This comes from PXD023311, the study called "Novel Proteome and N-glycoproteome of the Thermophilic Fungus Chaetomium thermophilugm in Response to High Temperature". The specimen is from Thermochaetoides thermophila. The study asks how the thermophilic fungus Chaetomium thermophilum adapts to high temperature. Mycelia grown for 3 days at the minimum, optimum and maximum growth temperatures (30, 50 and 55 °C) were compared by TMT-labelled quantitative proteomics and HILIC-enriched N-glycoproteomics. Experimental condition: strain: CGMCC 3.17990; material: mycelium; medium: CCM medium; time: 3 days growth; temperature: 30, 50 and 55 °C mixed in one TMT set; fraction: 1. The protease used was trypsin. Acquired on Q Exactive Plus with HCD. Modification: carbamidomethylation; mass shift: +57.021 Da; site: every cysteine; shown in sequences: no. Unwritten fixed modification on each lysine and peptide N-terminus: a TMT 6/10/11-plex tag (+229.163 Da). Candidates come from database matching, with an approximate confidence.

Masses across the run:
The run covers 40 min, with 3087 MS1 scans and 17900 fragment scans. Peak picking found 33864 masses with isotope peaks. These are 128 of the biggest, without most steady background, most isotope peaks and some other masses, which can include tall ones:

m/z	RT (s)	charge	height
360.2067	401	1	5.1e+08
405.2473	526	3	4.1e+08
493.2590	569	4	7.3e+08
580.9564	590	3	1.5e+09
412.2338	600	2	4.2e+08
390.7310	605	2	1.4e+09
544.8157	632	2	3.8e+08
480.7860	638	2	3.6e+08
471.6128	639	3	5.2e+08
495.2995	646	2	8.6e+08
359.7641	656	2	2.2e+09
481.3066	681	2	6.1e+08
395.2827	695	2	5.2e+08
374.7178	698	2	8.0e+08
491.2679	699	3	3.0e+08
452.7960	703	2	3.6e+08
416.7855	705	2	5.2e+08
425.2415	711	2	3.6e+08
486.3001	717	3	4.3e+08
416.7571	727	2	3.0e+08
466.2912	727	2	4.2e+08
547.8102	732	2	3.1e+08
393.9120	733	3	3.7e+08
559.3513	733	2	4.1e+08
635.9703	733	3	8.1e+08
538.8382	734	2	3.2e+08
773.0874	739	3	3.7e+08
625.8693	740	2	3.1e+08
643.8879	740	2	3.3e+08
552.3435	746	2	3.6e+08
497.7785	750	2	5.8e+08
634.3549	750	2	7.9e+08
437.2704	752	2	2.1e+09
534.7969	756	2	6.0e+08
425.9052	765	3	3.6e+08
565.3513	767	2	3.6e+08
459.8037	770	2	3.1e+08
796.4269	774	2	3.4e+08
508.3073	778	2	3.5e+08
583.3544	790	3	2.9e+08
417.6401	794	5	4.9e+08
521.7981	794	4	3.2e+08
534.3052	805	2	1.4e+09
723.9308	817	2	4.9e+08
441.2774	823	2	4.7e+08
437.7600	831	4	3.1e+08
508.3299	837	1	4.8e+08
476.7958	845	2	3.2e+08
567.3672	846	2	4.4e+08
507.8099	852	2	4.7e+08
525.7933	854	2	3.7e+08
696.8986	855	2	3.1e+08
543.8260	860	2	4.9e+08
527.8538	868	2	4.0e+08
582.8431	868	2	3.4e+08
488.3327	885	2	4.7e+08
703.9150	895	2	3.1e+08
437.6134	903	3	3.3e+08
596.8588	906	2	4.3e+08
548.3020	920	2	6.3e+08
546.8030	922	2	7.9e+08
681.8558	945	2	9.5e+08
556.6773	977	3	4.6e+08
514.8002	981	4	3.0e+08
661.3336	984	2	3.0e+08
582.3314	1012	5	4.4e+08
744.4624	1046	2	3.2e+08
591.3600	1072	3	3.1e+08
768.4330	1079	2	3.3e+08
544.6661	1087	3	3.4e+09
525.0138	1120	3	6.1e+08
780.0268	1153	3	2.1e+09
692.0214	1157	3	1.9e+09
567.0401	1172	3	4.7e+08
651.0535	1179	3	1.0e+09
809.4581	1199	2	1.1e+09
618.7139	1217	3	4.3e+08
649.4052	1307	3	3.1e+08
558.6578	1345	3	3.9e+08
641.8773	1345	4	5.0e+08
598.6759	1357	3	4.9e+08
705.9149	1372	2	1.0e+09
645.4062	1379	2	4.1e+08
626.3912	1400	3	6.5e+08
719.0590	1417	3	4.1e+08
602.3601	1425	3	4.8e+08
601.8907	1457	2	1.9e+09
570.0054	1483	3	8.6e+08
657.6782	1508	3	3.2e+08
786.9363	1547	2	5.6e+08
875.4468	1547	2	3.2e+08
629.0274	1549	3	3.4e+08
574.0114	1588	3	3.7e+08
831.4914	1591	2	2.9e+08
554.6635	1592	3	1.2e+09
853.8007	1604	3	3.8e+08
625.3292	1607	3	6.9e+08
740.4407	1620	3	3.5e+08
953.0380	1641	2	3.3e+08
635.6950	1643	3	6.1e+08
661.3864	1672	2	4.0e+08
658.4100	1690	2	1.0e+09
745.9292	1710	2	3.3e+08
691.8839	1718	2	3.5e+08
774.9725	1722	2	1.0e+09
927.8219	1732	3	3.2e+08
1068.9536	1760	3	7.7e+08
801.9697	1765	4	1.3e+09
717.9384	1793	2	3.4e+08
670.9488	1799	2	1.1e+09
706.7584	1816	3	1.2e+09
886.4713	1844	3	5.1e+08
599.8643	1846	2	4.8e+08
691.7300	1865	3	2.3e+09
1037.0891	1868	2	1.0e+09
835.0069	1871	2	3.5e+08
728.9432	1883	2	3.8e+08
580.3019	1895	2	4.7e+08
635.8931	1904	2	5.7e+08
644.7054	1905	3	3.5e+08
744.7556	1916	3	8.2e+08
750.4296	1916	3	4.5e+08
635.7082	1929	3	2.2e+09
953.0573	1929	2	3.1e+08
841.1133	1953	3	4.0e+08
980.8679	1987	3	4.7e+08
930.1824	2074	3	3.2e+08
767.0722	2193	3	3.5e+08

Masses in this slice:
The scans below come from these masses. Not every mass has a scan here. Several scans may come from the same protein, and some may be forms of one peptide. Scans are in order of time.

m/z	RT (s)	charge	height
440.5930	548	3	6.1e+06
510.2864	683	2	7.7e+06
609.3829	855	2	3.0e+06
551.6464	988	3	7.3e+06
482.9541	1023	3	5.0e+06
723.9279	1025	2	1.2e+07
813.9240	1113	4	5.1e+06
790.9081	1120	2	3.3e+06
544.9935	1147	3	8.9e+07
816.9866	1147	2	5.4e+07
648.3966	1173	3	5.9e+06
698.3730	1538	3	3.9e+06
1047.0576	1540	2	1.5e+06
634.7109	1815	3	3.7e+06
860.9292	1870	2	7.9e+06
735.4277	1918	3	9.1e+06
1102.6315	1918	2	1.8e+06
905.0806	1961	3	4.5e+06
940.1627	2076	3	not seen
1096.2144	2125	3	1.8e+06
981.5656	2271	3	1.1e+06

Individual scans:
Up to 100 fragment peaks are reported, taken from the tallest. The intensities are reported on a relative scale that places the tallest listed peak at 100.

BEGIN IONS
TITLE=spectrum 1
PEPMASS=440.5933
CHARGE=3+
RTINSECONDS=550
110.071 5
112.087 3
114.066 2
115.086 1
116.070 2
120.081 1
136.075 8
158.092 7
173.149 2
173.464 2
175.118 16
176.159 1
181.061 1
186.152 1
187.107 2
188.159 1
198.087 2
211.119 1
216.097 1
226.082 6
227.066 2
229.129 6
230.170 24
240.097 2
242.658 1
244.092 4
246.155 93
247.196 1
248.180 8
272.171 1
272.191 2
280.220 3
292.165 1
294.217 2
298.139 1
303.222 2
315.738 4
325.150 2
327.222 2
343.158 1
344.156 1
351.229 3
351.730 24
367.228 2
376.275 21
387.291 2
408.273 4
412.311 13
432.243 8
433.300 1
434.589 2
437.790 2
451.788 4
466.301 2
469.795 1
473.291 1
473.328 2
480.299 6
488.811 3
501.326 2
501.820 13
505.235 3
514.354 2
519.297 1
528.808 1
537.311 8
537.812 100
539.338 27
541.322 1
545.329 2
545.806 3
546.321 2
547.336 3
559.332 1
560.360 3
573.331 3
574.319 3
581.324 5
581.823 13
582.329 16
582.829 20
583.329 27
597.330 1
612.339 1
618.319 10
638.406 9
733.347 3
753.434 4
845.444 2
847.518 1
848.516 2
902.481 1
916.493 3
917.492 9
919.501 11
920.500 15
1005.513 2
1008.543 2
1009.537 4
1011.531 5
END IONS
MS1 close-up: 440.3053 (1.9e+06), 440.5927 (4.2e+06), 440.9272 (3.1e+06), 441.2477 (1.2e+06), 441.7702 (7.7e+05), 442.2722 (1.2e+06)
Annotated peaks:
112.09	R-NH3 immonium
158.09	y1-NH3
175.12	y1
229.13	y2-NH3
230.17	whole tag
244.09	int. GDA
246.16	y2
294.22	b1++
344.16	y3-NH3
351.73	b2++
408.27	b3++
434.59	precursor-H2O+++
451.79	b4++
480.30	b5++
505.24	y5
528.81	b6-H2O++
537.81	b6++
573.33	b7++
618.32	y6
733.35	y7
Peptide call: KDLSGDAR (firm, 99%)

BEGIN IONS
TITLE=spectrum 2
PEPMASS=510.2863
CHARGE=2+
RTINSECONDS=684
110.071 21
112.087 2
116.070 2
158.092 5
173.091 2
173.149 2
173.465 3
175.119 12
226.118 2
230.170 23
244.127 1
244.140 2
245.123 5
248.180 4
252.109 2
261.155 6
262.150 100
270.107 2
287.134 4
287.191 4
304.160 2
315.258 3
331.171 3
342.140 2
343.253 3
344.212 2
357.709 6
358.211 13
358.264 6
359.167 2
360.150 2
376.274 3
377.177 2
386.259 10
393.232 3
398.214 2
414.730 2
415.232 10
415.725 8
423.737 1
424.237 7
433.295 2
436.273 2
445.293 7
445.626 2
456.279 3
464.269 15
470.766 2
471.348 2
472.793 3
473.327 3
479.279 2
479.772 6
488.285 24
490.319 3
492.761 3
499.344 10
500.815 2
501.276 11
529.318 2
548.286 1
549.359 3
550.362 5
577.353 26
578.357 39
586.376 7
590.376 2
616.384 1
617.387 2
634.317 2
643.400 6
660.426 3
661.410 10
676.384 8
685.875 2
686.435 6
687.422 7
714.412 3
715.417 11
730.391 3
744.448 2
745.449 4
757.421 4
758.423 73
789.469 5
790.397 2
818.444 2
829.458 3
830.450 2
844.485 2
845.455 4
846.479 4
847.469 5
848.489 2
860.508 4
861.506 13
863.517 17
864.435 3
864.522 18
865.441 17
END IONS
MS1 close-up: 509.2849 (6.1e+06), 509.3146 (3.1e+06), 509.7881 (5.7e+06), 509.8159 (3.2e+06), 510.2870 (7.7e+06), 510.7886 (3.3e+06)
Annotated peaks:
112.09	R-NH3 immonium
158.09	y1-NH3
175.12	y1
230.17	whole tag
244.14	y2-H2O
245.12	y2-NH3
262.15	y2
287.19	b1
358.26	a2
359.17	y3-H2O
360.15	y3-NH3
377.18	y3
386.26	b2
471.35	a3
499.34	b3
501.28	precursor-H2O++
586.38	b4
634.32	y6
643.40	b5
758.42	b6
845.46	b7
Peptide call: GVLSGN(deam)SR (firm, 99%)

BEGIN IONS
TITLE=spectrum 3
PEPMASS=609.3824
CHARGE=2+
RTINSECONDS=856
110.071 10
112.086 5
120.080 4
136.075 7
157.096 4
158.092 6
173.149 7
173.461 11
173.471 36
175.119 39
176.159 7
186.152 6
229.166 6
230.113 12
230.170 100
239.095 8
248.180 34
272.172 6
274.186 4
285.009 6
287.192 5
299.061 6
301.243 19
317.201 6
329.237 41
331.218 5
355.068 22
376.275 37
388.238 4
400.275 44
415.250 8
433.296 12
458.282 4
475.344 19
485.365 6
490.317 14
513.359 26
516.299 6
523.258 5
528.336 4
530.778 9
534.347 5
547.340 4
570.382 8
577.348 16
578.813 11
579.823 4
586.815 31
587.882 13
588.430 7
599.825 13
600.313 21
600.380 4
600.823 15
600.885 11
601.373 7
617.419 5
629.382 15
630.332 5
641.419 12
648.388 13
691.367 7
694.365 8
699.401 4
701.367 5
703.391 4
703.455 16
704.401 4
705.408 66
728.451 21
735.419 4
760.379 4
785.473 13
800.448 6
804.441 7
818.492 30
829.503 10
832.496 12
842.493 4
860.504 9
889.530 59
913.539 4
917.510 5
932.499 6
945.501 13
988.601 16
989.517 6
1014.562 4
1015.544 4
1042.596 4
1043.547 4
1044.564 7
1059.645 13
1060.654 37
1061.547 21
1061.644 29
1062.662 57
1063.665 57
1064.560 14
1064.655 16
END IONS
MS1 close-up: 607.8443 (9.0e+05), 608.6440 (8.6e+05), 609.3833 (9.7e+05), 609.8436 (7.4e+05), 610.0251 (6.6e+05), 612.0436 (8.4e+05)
Annotated peaks:
230.17	whole tag
301.24	a1
329.24	b1
376.28	y1
400.28	b2
433.30	y2
485.37	a3
490.32	y3
513.36	b3
570.38	b4
577.35	y4
600.38	precursor-H2O++
641.42	b5
648.39	y5
705.41	y6
728.45	b6
785.47	b7
818.49	y7
842.49	b8
889.53	y8
Peptide call: VAIGASGGK (firm, 99%)
Further peaks fit a co-eluting peptide: GQTLVGCVR/2 at m/z 609.84, with y1 175.12, y2 274.19, b2 415.25, b3 516.30, b4 629.38, y6 703.39, y7 804.44, y8 932.50, b7 945.50, b8 1044.56

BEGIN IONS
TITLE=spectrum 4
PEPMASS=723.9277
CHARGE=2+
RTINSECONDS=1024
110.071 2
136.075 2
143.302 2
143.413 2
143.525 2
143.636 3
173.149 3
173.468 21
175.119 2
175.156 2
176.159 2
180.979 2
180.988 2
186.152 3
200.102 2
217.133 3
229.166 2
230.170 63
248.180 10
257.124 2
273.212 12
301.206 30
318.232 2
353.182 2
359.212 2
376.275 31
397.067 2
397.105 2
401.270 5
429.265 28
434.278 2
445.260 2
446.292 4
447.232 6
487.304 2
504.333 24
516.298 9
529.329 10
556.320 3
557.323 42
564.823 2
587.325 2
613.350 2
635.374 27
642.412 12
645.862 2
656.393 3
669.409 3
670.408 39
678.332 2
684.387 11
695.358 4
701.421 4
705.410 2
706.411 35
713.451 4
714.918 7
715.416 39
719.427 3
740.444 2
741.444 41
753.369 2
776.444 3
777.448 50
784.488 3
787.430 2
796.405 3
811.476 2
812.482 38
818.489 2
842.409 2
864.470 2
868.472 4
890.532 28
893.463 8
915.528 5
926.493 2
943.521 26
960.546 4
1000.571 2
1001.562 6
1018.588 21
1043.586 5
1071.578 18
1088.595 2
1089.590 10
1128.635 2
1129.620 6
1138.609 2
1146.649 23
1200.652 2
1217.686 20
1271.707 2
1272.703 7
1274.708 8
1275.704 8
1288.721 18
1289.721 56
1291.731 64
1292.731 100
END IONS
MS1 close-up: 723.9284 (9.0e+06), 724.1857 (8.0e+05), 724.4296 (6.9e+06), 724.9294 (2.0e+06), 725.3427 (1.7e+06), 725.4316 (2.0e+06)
Annotated peaks:
230.17	whole tag
257.12	int. QQ
273.21	a1
301.21	b1
376.28	y1
401.27	a2
429.27	b2
487.30	y2-NH3
504.33	y2
529.33	a3
557.32	b3
635.37	y3
642.41	a4
670.41	b4
706.41	y4
713.45	a5
714.92	precursor-H2O++
715.42	precursor-NH3++
741.44	b5
777.45	y5
784.49	a6
812.48	b6
890.53	y6
915.53	a7
926.49	b7-NH3
943.52	b7
1001.56	y7-NH3
1018.59	y7
1043.59	a8
1071.58	b8
1129.62	y8-NH3
1146.65	y8
Peptide call: AQQLAAMQK (firm, 99%)

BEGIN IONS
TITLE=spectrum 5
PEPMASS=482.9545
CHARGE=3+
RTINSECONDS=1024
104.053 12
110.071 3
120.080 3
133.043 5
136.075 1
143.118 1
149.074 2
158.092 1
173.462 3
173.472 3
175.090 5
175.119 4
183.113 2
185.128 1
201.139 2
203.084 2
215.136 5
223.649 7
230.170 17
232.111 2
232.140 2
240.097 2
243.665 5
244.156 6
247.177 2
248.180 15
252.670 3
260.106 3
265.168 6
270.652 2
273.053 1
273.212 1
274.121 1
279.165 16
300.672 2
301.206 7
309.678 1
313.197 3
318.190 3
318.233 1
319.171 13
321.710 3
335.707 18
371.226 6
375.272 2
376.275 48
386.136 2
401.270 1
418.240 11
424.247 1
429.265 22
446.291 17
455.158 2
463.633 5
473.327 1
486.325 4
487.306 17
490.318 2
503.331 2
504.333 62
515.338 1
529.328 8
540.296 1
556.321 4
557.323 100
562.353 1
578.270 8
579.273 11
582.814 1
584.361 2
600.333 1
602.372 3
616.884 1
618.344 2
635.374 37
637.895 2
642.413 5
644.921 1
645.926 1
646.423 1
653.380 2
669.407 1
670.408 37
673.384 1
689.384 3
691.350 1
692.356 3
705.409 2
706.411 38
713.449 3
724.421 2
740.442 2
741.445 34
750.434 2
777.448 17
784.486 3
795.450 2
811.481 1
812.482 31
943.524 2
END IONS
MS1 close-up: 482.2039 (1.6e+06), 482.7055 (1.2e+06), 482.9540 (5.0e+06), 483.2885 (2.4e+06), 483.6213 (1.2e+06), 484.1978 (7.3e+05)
Same neutral mass as scan 4, at another charge and at about the same time. Shared peaks include scan 4's b5, b6, b7, y1, y2, y3, y4 and y5.
Annotated peaks:
104.05	M immonium
175.09	int. AM-CO
185.13	int. LA
203.08	int. AM
230.17	whole tag
232.11	int. MQ-CO
244.16	y2-NH3++
252.67	y2++
260.11	int. MQ
273.21	a1
274.12	int. AAM
301.21	b1
309.68	y3-NH3++
318.19	y3++
376.28	y1
401.27	a2
429.27	b2
486.33	y2-H2O
487.31	y2-NH3
504.33	y2
529.33	a3
540.30	b3-NH3
557.32	b3
618.34	y3-NH3
635.37	y3
642.41	a4
653.38	b4-NH3
670.41	b4
689.38	y4-NH3
706.41	y4
713.45	a5
724.42	b5-NH3
741.45	b5
777.45	y5
784.49	a6
795.45	b6-NH3
812.48	b6
943.52	b7
Peptide call: AQQLAAMQK (firm, 99%)

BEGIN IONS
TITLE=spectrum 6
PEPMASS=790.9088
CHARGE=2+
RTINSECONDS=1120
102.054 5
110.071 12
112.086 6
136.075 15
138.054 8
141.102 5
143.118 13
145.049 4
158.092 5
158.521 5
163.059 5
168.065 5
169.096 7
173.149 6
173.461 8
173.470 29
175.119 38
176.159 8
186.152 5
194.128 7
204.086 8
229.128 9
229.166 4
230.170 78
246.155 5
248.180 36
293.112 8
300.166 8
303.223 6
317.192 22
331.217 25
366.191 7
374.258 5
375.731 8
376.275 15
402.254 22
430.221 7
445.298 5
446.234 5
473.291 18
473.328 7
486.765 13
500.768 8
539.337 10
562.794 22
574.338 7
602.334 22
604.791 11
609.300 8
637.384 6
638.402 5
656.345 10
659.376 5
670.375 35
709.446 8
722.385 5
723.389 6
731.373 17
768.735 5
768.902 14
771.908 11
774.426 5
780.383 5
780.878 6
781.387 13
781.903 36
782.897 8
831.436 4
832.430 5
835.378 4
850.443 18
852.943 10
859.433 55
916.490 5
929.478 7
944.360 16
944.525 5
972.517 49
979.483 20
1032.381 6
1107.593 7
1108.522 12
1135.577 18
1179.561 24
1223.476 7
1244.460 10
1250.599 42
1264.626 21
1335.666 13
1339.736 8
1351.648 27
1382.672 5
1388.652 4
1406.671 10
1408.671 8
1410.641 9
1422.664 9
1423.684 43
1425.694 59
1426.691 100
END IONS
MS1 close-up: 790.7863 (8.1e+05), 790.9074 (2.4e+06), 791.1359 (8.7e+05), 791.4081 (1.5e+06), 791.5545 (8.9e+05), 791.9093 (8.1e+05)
Annotated peaks:
102.05	E immonium
112.09	R-NH3 immonium
136.08	Y immonium
158.09	y1-NH3
175.12	y1
229.13	y2-NH3
230.17	whole tag
246.16	y2
300.17	y3-NH3
303.22	a1
317.19	y3
331.22	b1
374.26	a2
402.25	b2
445.30	a3
446.23	y4
473.29	b3
574.34	a4
602.33	b4
609.30	y5
722.39	y6
731.37	b5
781.90	precursor-H2O++
831.44	a6
832.43	y7-H2O
850.44	y7
859.43	b6
944.53	a7
972.52	b7
979.48	y8
1107.59	a8
1108.52	y9
1135.58	b8
1179.56	y10
1250.60	y11
1264.63	b9
1335.67	b10
Peptide call: TAAEEQLYEAAR (firm, 99%)

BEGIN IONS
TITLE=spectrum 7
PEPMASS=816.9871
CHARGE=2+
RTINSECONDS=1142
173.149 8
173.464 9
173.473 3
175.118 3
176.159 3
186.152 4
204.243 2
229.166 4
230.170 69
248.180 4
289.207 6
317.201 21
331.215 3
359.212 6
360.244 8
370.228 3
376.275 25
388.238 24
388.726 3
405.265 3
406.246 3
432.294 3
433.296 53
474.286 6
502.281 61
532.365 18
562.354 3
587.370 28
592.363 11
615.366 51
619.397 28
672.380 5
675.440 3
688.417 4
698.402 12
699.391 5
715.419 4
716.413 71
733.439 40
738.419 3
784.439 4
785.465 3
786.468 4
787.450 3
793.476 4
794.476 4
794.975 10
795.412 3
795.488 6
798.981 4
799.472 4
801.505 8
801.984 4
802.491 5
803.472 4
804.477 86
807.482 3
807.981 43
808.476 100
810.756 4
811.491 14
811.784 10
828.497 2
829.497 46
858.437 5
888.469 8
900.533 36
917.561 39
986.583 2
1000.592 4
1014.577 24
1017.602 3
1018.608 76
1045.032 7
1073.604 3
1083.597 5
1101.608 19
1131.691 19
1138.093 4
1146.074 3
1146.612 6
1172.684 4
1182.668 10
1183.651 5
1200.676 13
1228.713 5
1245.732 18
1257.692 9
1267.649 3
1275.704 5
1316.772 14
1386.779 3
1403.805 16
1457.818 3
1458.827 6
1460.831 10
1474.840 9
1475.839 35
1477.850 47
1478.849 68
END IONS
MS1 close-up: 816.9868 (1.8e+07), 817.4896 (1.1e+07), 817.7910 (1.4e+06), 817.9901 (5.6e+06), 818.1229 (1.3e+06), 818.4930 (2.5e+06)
Annotated peaks:
230.17	whole tag
289.21	a1
317.20	b1
360.24	a2
370.23	b2-H2O
376.28	y1
388.24	b2
433.30	y2
474.29	a3
502.28	b3
532.37	y3
587.37	a4
615.37	b4
619.40	y4
688.42	a5
698.40	b5-H2O
699.39	b5-NH3
716.41	b5
733.44	y5
786.47	y6-H2O
787.45	y6-NH3
801.51	a6
804.48	y6
807.98	precursor-H2O++
808.48	precursor-NH3++
811.49	b6-H2O
829.50	b6
900.53	b7
917.56	y7
986.58	a8
1000.59	y8-H2O
1014.58	b8
1018.61	y8
1083.60	b9-H2O
1101.61	b9
1131.69	y9
1172.68	a10
1182.67	b10-H2O
1183.65	b10-NH3
1200.68	b10
1228.71	y10-NH3
1245.73	y10
1257.69	b11
1316.77	y11
Peptide call: SANITIANSVGK (firm, 99%)

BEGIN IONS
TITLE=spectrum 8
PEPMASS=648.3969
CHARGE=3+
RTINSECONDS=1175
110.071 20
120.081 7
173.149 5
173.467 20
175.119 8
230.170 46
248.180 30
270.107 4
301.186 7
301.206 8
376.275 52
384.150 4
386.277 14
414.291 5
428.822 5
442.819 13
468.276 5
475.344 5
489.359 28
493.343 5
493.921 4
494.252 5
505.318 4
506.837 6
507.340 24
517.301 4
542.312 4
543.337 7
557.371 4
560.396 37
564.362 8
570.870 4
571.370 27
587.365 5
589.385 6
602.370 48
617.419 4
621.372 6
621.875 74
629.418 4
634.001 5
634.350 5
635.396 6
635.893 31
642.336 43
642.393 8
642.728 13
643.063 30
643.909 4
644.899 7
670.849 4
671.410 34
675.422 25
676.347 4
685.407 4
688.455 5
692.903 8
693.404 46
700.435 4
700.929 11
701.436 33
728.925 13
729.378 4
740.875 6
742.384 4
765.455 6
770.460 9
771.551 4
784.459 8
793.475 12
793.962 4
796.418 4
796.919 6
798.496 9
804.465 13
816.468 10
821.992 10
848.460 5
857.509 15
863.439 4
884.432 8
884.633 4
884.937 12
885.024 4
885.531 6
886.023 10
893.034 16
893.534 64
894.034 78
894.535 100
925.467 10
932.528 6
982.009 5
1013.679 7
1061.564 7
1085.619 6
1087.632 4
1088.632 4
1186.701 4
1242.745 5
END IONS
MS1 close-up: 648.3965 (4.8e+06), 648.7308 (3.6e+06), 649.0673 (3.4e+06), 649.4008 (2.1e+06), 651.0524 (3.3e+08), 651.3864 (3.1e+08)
Annotated peaks:
230.17	whole tag
301.21	b1
376.28	y1
414.29	b2
505.32	y2
543.34	b3
564.36	b6++
587.37	y6++
602.37	y3
621.88	b7++
635.40	y7-NH3++
642.39	precursor-H2O+++
642.73	precursor-NH3+++
643.06	precursor-NH3+++ isotope
643.91	y7++
671.41	b8++
700.93	y8++
701.44	y4
765.46	y9++
770.46	b5
784.46	b10++
816.47	y5
821.99	y10++
1242.75	b7
Peptide call: ALENIKDVPEK (firm, 99%)

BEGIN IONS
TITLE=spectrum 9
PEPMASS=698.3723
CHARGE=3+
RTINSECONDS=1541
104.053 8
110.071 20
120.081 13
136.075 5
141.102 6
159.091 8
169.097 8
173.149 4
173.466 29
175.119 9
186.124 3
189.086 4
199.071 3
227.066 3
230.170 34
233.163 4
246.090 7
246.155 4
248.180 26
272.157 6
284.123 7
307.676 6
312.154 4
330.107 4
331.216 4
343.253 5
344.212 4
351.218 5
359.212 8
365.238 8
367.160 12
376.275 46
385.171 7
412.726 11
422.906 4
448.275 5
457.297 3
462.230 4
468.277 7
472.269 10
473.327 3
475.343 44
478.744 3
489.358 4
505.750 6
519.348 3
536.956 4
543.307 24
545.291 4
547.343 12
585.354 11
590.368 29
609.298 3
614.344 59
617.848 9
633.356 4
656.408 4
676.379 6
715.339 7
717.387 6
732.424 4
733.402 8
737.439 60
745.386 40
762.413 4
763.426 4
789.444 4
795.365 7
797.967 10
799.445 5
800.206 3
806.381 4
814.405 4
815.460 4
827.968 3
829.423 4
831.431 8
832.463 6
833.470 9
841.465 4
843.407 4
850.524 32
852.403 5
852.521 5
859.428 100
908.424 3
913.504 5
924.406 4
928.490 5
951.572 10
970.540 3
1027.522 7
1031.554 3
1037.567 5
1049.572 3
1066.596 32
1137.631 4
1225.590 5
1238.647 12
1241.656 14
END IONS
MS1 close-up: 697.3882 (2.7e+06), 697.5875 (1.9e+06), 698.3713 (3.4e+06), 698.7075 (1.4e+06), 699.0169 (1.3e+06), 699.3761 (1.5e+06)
Annotated peaks:
104.05	M immonium
120.08	F immonium
141.10	int. PA-CO
169.10	int. PA
230.17	whole tag
246.09	int. MN
284.12	int. PAN(deam)
344.21	b1
376.28	y1
385.17	int. PAN(deam)T
472.27	b2
475.34	y2
543.31	b3
590.37	y3
614.34	b4
617.85	y9++
717.39	a5
737.44	y4
745.39	b5
831.43	a6
850.52	y5
859.43	b6
951.57	y6
1027.52	b8
1049.57	y7-NH3
1066.60	y7
1137.63	y8
1225.59	b10-H2O
Peptide call: NQAAMNPAN(deam)TIFDVK (firm, 99%)

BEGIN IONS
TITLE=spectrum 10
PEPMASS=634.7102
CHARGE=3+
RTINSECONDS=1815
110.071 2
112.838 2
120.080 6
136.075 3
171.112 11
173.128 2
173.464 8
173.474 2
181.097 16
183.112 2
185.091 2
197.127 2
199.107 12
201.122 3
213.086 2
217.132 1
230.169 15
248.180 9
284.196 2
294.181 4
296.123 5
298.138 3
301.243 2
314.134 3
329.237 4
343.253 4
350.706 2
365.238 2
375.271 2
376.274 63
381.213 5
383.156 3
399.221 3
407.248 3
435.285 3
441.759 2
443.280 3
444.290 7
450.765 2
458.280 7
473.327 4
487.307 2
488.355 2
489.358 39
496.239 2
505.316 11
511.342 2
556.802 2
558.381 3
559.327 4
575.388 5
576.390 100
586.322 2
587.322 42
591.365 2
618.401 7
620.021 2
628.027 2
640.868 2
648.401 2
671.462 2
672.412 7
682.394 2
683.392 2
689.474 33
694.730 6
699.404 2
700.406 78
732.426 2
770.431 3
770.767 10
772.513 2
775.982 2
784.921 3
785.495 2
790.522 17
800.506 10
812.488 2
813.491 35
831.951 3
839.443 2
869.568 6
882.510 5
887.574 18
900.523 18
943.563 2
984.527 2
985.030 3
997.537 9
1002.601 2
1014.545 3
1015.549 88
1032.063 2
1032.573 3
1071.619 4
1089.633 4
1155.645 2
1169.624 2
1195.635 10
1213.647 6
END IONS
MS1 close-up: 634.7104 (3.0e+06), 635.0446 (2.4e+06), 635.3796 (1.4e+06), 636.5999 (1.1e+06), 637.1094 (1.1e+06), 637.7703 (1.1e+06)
Annotated peaks:
171.11	int. PT-CO
173.13	int. IS-CO
181.10	int. PT-H2O
183.11	int. IS-H2O
185.09	int. DP-CO
199.11	int. PT
201.12	int. IS
213.09	int. DP
230.17	whole tag
296.12	int. DPT-H2O
301.24	a1
314.13	int. DPT
329.24	b1
376.27	y1
399.22	int. PTLS
435.29	y6-H2O++
444.29	y6++
458.28	b2
489.36	y2
558.38	y3-H2O
559.33	a3
576.39	y3
587.32	b3
671.46	y4-H2O
672.41	a4
682.39	b4-H2O
689.47	y4
700.41	b4
772.51	y5-H2O
785.50	a5
790.52	y5
813.49	b5
869.57	y6-H2O
882.51	b6-H2O
887.57	y6
900.52	b6
997.54	b7-H2O
1002.60	y7
1015.55	b7
1071.62	y8-H2O
1089.63	y8
1195.64	b9-H2O
1213.65	b9
Peptide call: VEEIISDPTLSLK (firm, 99%)

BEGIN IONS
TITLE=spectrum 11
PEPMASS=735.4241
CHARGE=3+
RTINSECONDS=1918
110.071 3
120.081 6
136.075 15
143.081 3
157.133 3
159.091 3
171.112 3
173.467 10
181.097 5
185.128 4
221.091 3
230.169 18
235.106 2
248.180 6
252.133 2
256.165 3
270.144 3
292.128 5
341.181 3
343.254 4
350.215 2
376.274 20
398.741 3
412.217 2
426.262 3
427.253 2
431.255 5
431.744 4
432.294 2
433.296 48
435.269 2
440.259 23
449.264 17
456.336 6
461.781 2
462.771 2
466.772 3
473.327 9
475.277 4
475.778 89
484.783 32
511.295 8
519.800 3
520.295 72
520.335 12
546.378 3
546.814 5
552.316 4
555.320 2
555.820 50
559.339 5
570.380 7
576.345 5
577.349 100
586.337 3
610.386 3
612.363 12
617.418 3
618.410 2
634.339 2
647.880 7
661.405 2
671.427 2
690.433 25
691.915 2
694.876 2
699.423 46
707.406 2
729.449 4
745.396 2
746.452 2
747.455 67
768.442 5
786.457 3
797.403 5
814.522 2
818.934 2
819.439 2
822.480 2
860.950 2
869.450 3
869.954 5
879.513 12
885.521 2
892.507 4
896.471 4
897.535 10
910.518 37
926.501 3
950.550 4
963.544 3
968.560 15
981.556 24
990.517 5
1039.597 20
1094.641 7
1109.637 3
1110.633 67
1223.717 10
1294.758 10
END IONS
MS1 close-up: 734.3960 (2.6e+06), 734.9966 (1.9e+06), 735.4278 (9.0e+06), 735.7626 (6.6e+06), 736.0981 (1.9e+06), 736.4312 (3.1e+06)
Annotated peaks:
136.08	Y immonium
143.08	int. AA
157.13	int. AI-CO
171.11	int. GL
185.13	int. AI
221.09	int. YG
230.17	whole tag
235.11	int. AY
252.13	int. PTA-H2O
256.17	int. AAI
270.14	int. PTA
292.13	int. AYG
341.18	int. PTAA
343.25	b1
376.27	y1
412.22	int. PTAAA
433.30	y2
456.34	b2
559.34	y4-H2O
570.38	b3
577.35	y4
671.43	a4
690.43	y5
699.42	b4
729.45	y6-H2O
747.46	y6
879.51	b6-H2O
892.51	y7-H2O
910.52	y7
950.55	b7-H2O
963.54	y8-H2O
968.56	b7
981.56	y8
1039.60	b8
1094.64	y9
1110.63	b9
1223.72	b10
1294.76	b11
Peptide call: IINEPTAAAIAYGLGSGK (firm, 99%)

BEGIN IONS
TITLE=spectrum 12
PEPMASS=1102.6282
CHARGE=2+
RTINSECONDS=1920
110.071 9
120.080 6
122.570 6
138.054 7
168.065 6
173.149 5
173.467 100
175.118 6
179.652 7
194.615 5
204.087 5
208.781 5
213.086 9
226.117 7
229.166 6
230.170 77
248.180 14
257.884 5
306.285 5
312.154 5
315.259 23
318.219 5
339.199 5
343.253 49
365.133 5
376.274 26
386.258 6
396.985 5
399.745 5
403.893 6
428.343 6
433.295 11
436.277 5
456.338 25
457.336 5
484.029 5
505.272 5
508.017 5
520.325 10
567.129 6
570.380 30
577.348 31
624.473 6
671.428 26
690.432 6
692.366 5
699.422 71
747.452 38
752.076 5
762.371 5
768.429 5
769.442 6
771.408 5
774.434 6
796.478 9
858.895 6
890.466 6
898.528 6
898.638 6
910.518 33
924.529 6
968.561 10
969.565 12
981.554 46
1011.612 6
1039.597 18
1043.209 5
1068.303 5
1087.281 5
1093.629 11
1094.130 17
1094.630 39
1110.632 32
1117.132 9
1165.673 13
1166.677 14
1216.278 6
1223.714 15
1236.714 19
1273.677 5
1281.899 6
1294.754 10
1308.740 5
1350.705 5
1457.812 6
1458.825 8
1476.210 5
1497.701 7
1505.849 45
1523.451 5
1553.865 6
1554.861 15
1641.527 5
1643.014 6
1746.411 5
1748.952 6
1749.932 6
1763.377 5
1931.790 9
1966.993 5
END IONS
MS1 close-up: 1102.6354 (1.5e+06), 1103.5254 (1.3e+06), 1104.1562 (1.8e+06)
Same neutral mass as scan 11, at another charge and at about the same time. The peaks in common include that scan's y1, y2, y4, y5, y6, y7, y8 and y9.
Annotated peaks:
230.17	whole tag
315.26	a1
343.25	b1
376.27	y1
428.34	a2
433.30	y2
456.34	b2
520.33	y3
570.38	b3
577.35	y4
671.43	a4
690.43	y5
699.42	b4
747.45	y6
796.48	b5
910.52	y7
968.56	b7
969.57	b7 isotope
981.55	y8
1039.60	b8
1093.63	precursor-H2O++
1094.13	precursor-NH3++
1094.63	y9
1110.63	b9
1165.67	y10
1166.68	y10 isotope
1223.71	b10
1236.71	y11
1294.75	b11
1457.81	b12
1458.83	b12 isotope
1505.85	y14
1748.95	y16
Peptide call: IINEPTAAAIAYGLGSGK (good, 90%)

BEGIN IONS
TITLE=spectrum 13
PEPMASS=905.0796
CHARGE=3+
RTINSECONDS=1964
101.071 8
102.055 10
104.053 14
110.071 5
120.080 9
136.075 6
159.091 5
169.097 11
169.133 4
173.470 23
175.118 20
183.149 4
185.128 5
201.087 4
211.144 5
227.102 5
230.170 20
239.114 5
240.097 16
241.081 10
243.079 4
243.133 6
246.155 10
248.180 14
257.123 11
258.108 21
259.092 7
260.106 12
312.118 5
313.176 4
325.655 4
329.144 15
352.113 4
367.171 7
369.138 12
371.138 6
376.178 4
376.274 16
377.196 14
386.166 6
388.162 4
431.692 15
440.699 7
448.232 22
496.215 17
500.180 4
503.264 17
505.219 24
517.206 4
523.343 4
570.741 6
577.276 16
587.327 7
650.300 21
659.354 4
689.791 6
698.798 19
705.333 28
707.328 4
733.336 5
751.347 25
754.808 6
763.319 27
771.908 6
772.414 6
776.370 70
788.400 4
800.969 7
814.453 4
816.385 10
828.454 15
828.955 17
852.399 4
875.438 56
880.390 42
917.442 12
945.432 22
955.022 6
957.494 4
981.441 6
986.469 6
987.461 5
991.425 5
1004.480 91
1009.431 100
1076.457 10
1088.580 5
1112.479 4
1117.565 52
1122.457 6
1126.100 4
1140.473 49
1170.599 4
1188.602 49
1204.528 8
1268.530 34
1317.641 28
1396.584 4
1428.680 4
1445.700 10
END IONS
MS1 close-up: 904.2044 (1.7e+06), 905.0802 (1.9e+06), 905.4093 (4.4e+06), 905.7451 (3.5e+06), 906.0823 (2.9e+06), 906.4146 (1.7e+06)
Annotated peaks:
101.07	Q immonium
102.06	E immonium
104.05	M immonium
175.12	y1
185.13	int. AI
201.09	int. EA
230.17	whole tag
240.10	int. QE-H2O
241.08	int. EE-H2O
243.13	int. IE
246.16	y2
257.12	int. QQ
258.11	int. QE
259.09	int. EE
260.11	int. MQ
329.14	int. QEA
377.20	y3
386.17	int. QQE
388.16	int. MQQ
448.23	y4
503.26	b3
517.21	int. EMQQ
577.28	y5
650.30	b4
705.33	y6
733.34	b5-H2O
751.35	b5
776.37	y7
852.40	a6
875.44	y8
880.39	b6
945.43	b7-CH4SO
981.44	a7
986.47	y9-H2O
987.46	y9-NH3
991.43	b7-H2O
1004.48	y9
1009.43	b7
1112.48	a8
1117.57	y10
1122.46	b8-H2O
1140.47	b8
1170.60	y11-H2O
1188.60	y11
1204.53	b9-CH4SO
1268.53	b9
1317.64	y12
1396.58	b10
1428.68	y13-NH3
1445.70	y13
Peptide call: SADM(ox)TEEMQQEAIEVAQEAMAR (firm, 99%)

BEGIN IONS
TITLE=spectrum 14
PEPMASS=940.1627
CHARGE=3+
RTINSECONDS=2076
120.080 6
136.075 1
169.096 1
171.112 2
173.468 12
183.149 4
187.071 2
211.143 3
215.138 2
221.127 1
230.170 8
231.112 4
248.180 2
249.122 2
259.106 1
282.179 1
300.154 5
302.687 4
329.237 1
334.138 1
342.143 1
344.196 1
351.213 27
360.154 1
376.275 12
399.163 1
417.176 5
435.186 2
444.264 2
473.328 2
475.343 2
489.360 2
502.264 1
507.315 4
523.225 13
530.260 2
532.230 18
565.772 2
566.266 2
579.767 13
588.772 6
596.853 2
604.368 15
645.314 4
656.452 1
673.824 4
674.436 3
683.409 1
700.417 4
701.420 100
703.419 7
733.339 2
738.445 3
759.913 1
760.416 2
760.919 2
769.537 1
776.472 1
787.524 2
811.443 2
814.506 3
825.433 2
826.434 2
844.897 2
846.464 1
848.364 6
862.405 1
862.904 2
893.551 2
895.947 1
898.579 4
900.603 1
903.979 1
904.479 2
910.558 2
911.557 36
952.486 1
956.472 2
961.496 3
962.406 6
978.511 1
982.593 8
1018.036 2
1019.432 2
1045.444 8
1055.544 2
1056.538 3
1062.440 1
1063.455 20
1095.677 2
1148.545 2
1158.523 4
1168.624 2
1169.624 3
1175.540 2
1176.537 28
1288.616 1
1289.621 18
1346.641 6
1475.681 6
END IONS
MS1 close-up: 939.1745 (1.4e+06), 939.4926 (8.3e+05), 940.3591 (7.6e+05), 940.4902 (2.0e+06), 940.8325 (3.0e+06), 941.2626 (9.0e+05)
Annotated peaks:
120.08	F immonium
169.10	int. AP
171.11	int. LG
183.15	int. PI-CO
187.07	int. GE
211.14	int. PI
215.14	int. TL
221.13	int. FT-CO
230.17	whole tag
231.11	int. FT-H2O
249.12	int. FT
282.18	int. LAP
300.15	int. LGE
302.69	y3++
329.24	b1
334.14	int. GEF
351.21	y4++
376.28	y1
435.19	int. GEFT
444.26	b2
507.32	y2
604.37	y3
683.41	y4-H2O
701.42	y4
733.34	b4
814.51	y5
848.36	b5
911.56	y6
962.41	b6
982.59	y7
1045.44	b7-H2O
1063.46	b7
1095.68	y8
1148.55	a8
1158.52	b8-H2O
1176.54	b8
1289.62	b9
1346.64	b10
1475.68	b11
Peptide call: VN(deam)CEDNTLLGEFTLAPIPPMK (firm, 99%)

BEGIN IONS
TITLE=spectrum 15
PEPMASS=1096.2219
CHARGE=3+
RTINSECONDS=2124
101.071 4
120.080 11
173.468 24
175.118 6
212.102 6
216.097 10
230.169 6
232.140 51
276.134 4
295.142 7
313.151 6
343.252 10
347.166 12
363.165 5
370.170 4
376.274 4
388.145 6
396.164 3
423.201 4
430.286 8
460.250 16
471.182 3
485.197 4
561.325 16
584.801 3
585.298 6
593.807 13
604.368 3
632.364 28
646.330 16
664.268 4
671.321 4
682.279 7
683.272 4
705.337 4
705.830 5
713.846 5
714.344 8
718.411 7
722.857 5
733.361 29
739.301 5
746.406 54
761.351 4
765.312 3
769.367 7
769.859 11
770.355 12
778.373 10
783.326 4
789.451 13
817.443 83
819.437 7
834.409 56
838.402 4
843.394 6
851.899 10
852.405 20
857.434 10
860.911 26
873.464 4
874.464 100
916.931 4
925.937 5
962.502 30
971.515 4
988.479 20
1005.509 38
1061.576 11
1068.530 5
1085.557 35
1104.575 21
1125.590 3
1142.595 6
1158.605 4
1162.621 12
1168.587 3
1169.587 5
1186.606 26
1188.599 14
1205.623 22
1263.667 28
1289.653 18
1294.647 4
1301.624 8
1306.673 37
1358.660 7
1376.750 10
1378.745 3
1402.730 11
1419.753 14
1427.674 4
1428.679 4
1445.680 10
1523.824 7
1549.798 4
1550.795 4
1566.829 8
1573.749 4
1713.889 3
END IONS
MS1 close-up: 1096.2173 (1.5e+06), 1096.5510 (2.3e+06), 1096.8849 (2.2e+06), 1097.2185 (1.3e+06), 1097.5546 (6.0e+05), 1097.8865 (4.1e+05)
Annotated peaks: -
Peptide call: none found

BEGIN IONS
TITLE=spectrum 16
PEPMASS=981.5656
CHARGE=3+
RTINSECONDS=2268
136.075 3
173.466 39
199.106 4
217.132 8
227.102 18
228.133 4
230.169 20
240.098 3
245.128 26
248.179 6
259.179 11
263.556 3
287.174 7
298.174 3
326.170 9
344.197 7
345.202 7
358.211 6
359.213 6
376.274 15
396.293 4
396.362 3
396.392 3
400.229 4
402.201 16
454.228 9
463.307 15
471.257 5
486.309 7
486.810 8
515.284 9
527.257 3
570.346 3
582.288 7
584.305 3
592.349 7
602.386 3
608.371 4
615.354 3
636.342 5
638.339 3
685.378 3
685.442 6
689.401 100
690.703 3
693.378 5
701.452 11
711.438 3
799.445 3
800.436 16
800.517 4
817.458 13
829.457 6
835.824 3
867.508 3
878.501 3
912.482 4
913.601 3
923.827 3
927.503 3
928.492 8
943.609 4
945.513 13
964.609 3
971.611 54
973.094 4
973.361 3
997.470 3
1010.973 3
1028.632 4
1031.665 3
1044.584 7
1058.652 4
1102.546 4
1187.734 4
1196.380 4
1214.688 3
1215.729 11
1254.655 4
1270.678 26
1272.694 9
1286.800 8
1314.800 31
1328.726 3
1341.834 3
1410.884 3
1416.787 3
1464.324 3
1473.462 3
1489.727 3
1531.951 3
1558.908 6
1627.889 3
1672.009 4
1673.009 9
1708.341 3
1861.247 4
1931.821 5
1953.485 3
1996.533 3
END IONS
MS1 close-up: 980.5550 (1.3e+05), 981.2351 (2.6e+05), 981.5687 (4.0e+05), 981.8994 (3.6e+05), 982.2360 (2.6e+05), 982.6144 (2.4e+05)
Annotated peaks: -
Peptide call: unassigned

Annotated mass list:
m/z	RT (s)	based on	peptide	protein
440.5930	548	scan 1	KDLSGDAR	SSB1
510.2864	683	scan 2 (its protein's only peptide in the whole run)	GVLSGN(deam)SR	Secreted protein (G0SC47) (rests on one peptide)
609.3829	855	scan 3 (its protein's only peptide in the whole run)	VAIGASGGK	NCS6 (rests on one peptide)
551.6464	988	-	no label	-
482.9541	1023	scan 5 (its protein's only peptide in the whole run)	AQQLAAMQK	Signal recognition particle 54 kDa protein (G0SD15) (rests on one peptide)
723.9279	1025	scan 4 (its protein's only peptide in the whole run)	AQQLAAMQK	Signal recognition particle 54 kDa protein (G0SD15) (rests on one peptide)
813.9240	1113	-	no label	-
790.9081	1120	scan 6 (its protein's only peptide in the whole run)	TAAEEQLYEAAR	RNA polymerase II-associated protein (G0SFH4) (rests on one peptide)
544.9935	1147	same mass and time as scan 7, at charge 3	SANITIANSVGK	SSB1
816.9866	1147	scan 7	SANITIANSVGK	SSB1
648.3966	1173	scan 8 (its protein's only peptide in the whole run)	ALENIKDVPEK	Glutamate--cysteine ligase (G0SDN3) (rests on one peptide)
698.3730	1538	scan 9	NQAAMNPAN(deam)TIFDVK	SSB1
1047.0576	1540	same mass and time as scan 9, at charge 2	NQAAMNPAN(deam)TIFDVK	SSB1
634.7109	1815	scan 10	VEEIISDPTLSLK	SSB1
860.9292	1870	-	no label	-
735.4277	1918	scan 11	IINEPTAAAIAYGLGSGK	SSB1
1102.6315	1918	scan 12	IINEPTAAAIAYGLGSGK	SSB1
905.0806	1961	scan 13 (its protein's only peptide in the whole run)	SADM(ox)TEEMQQEAIEVAQEAMAR	Dynein light chain (G0SCS3) (rests on one peptide)
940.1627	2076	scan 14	VN(deam)CEDNTLLGEFTLAPIPPMK	SSB1
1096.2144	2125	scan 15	no label	-
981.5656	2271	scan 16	no label	-

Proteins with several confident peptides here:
- Scans 1, 7, 9, 10, 11, 12 and 14: 6 peptides of Ribosome-associated molecular chaperone SSB1 (SSB1, G0SCU5, Chaetomium thermophilum). These scans cover residues 60-74, 175-192, 255-262, 453-473, 503-514 and 554-566 of its 614 residues.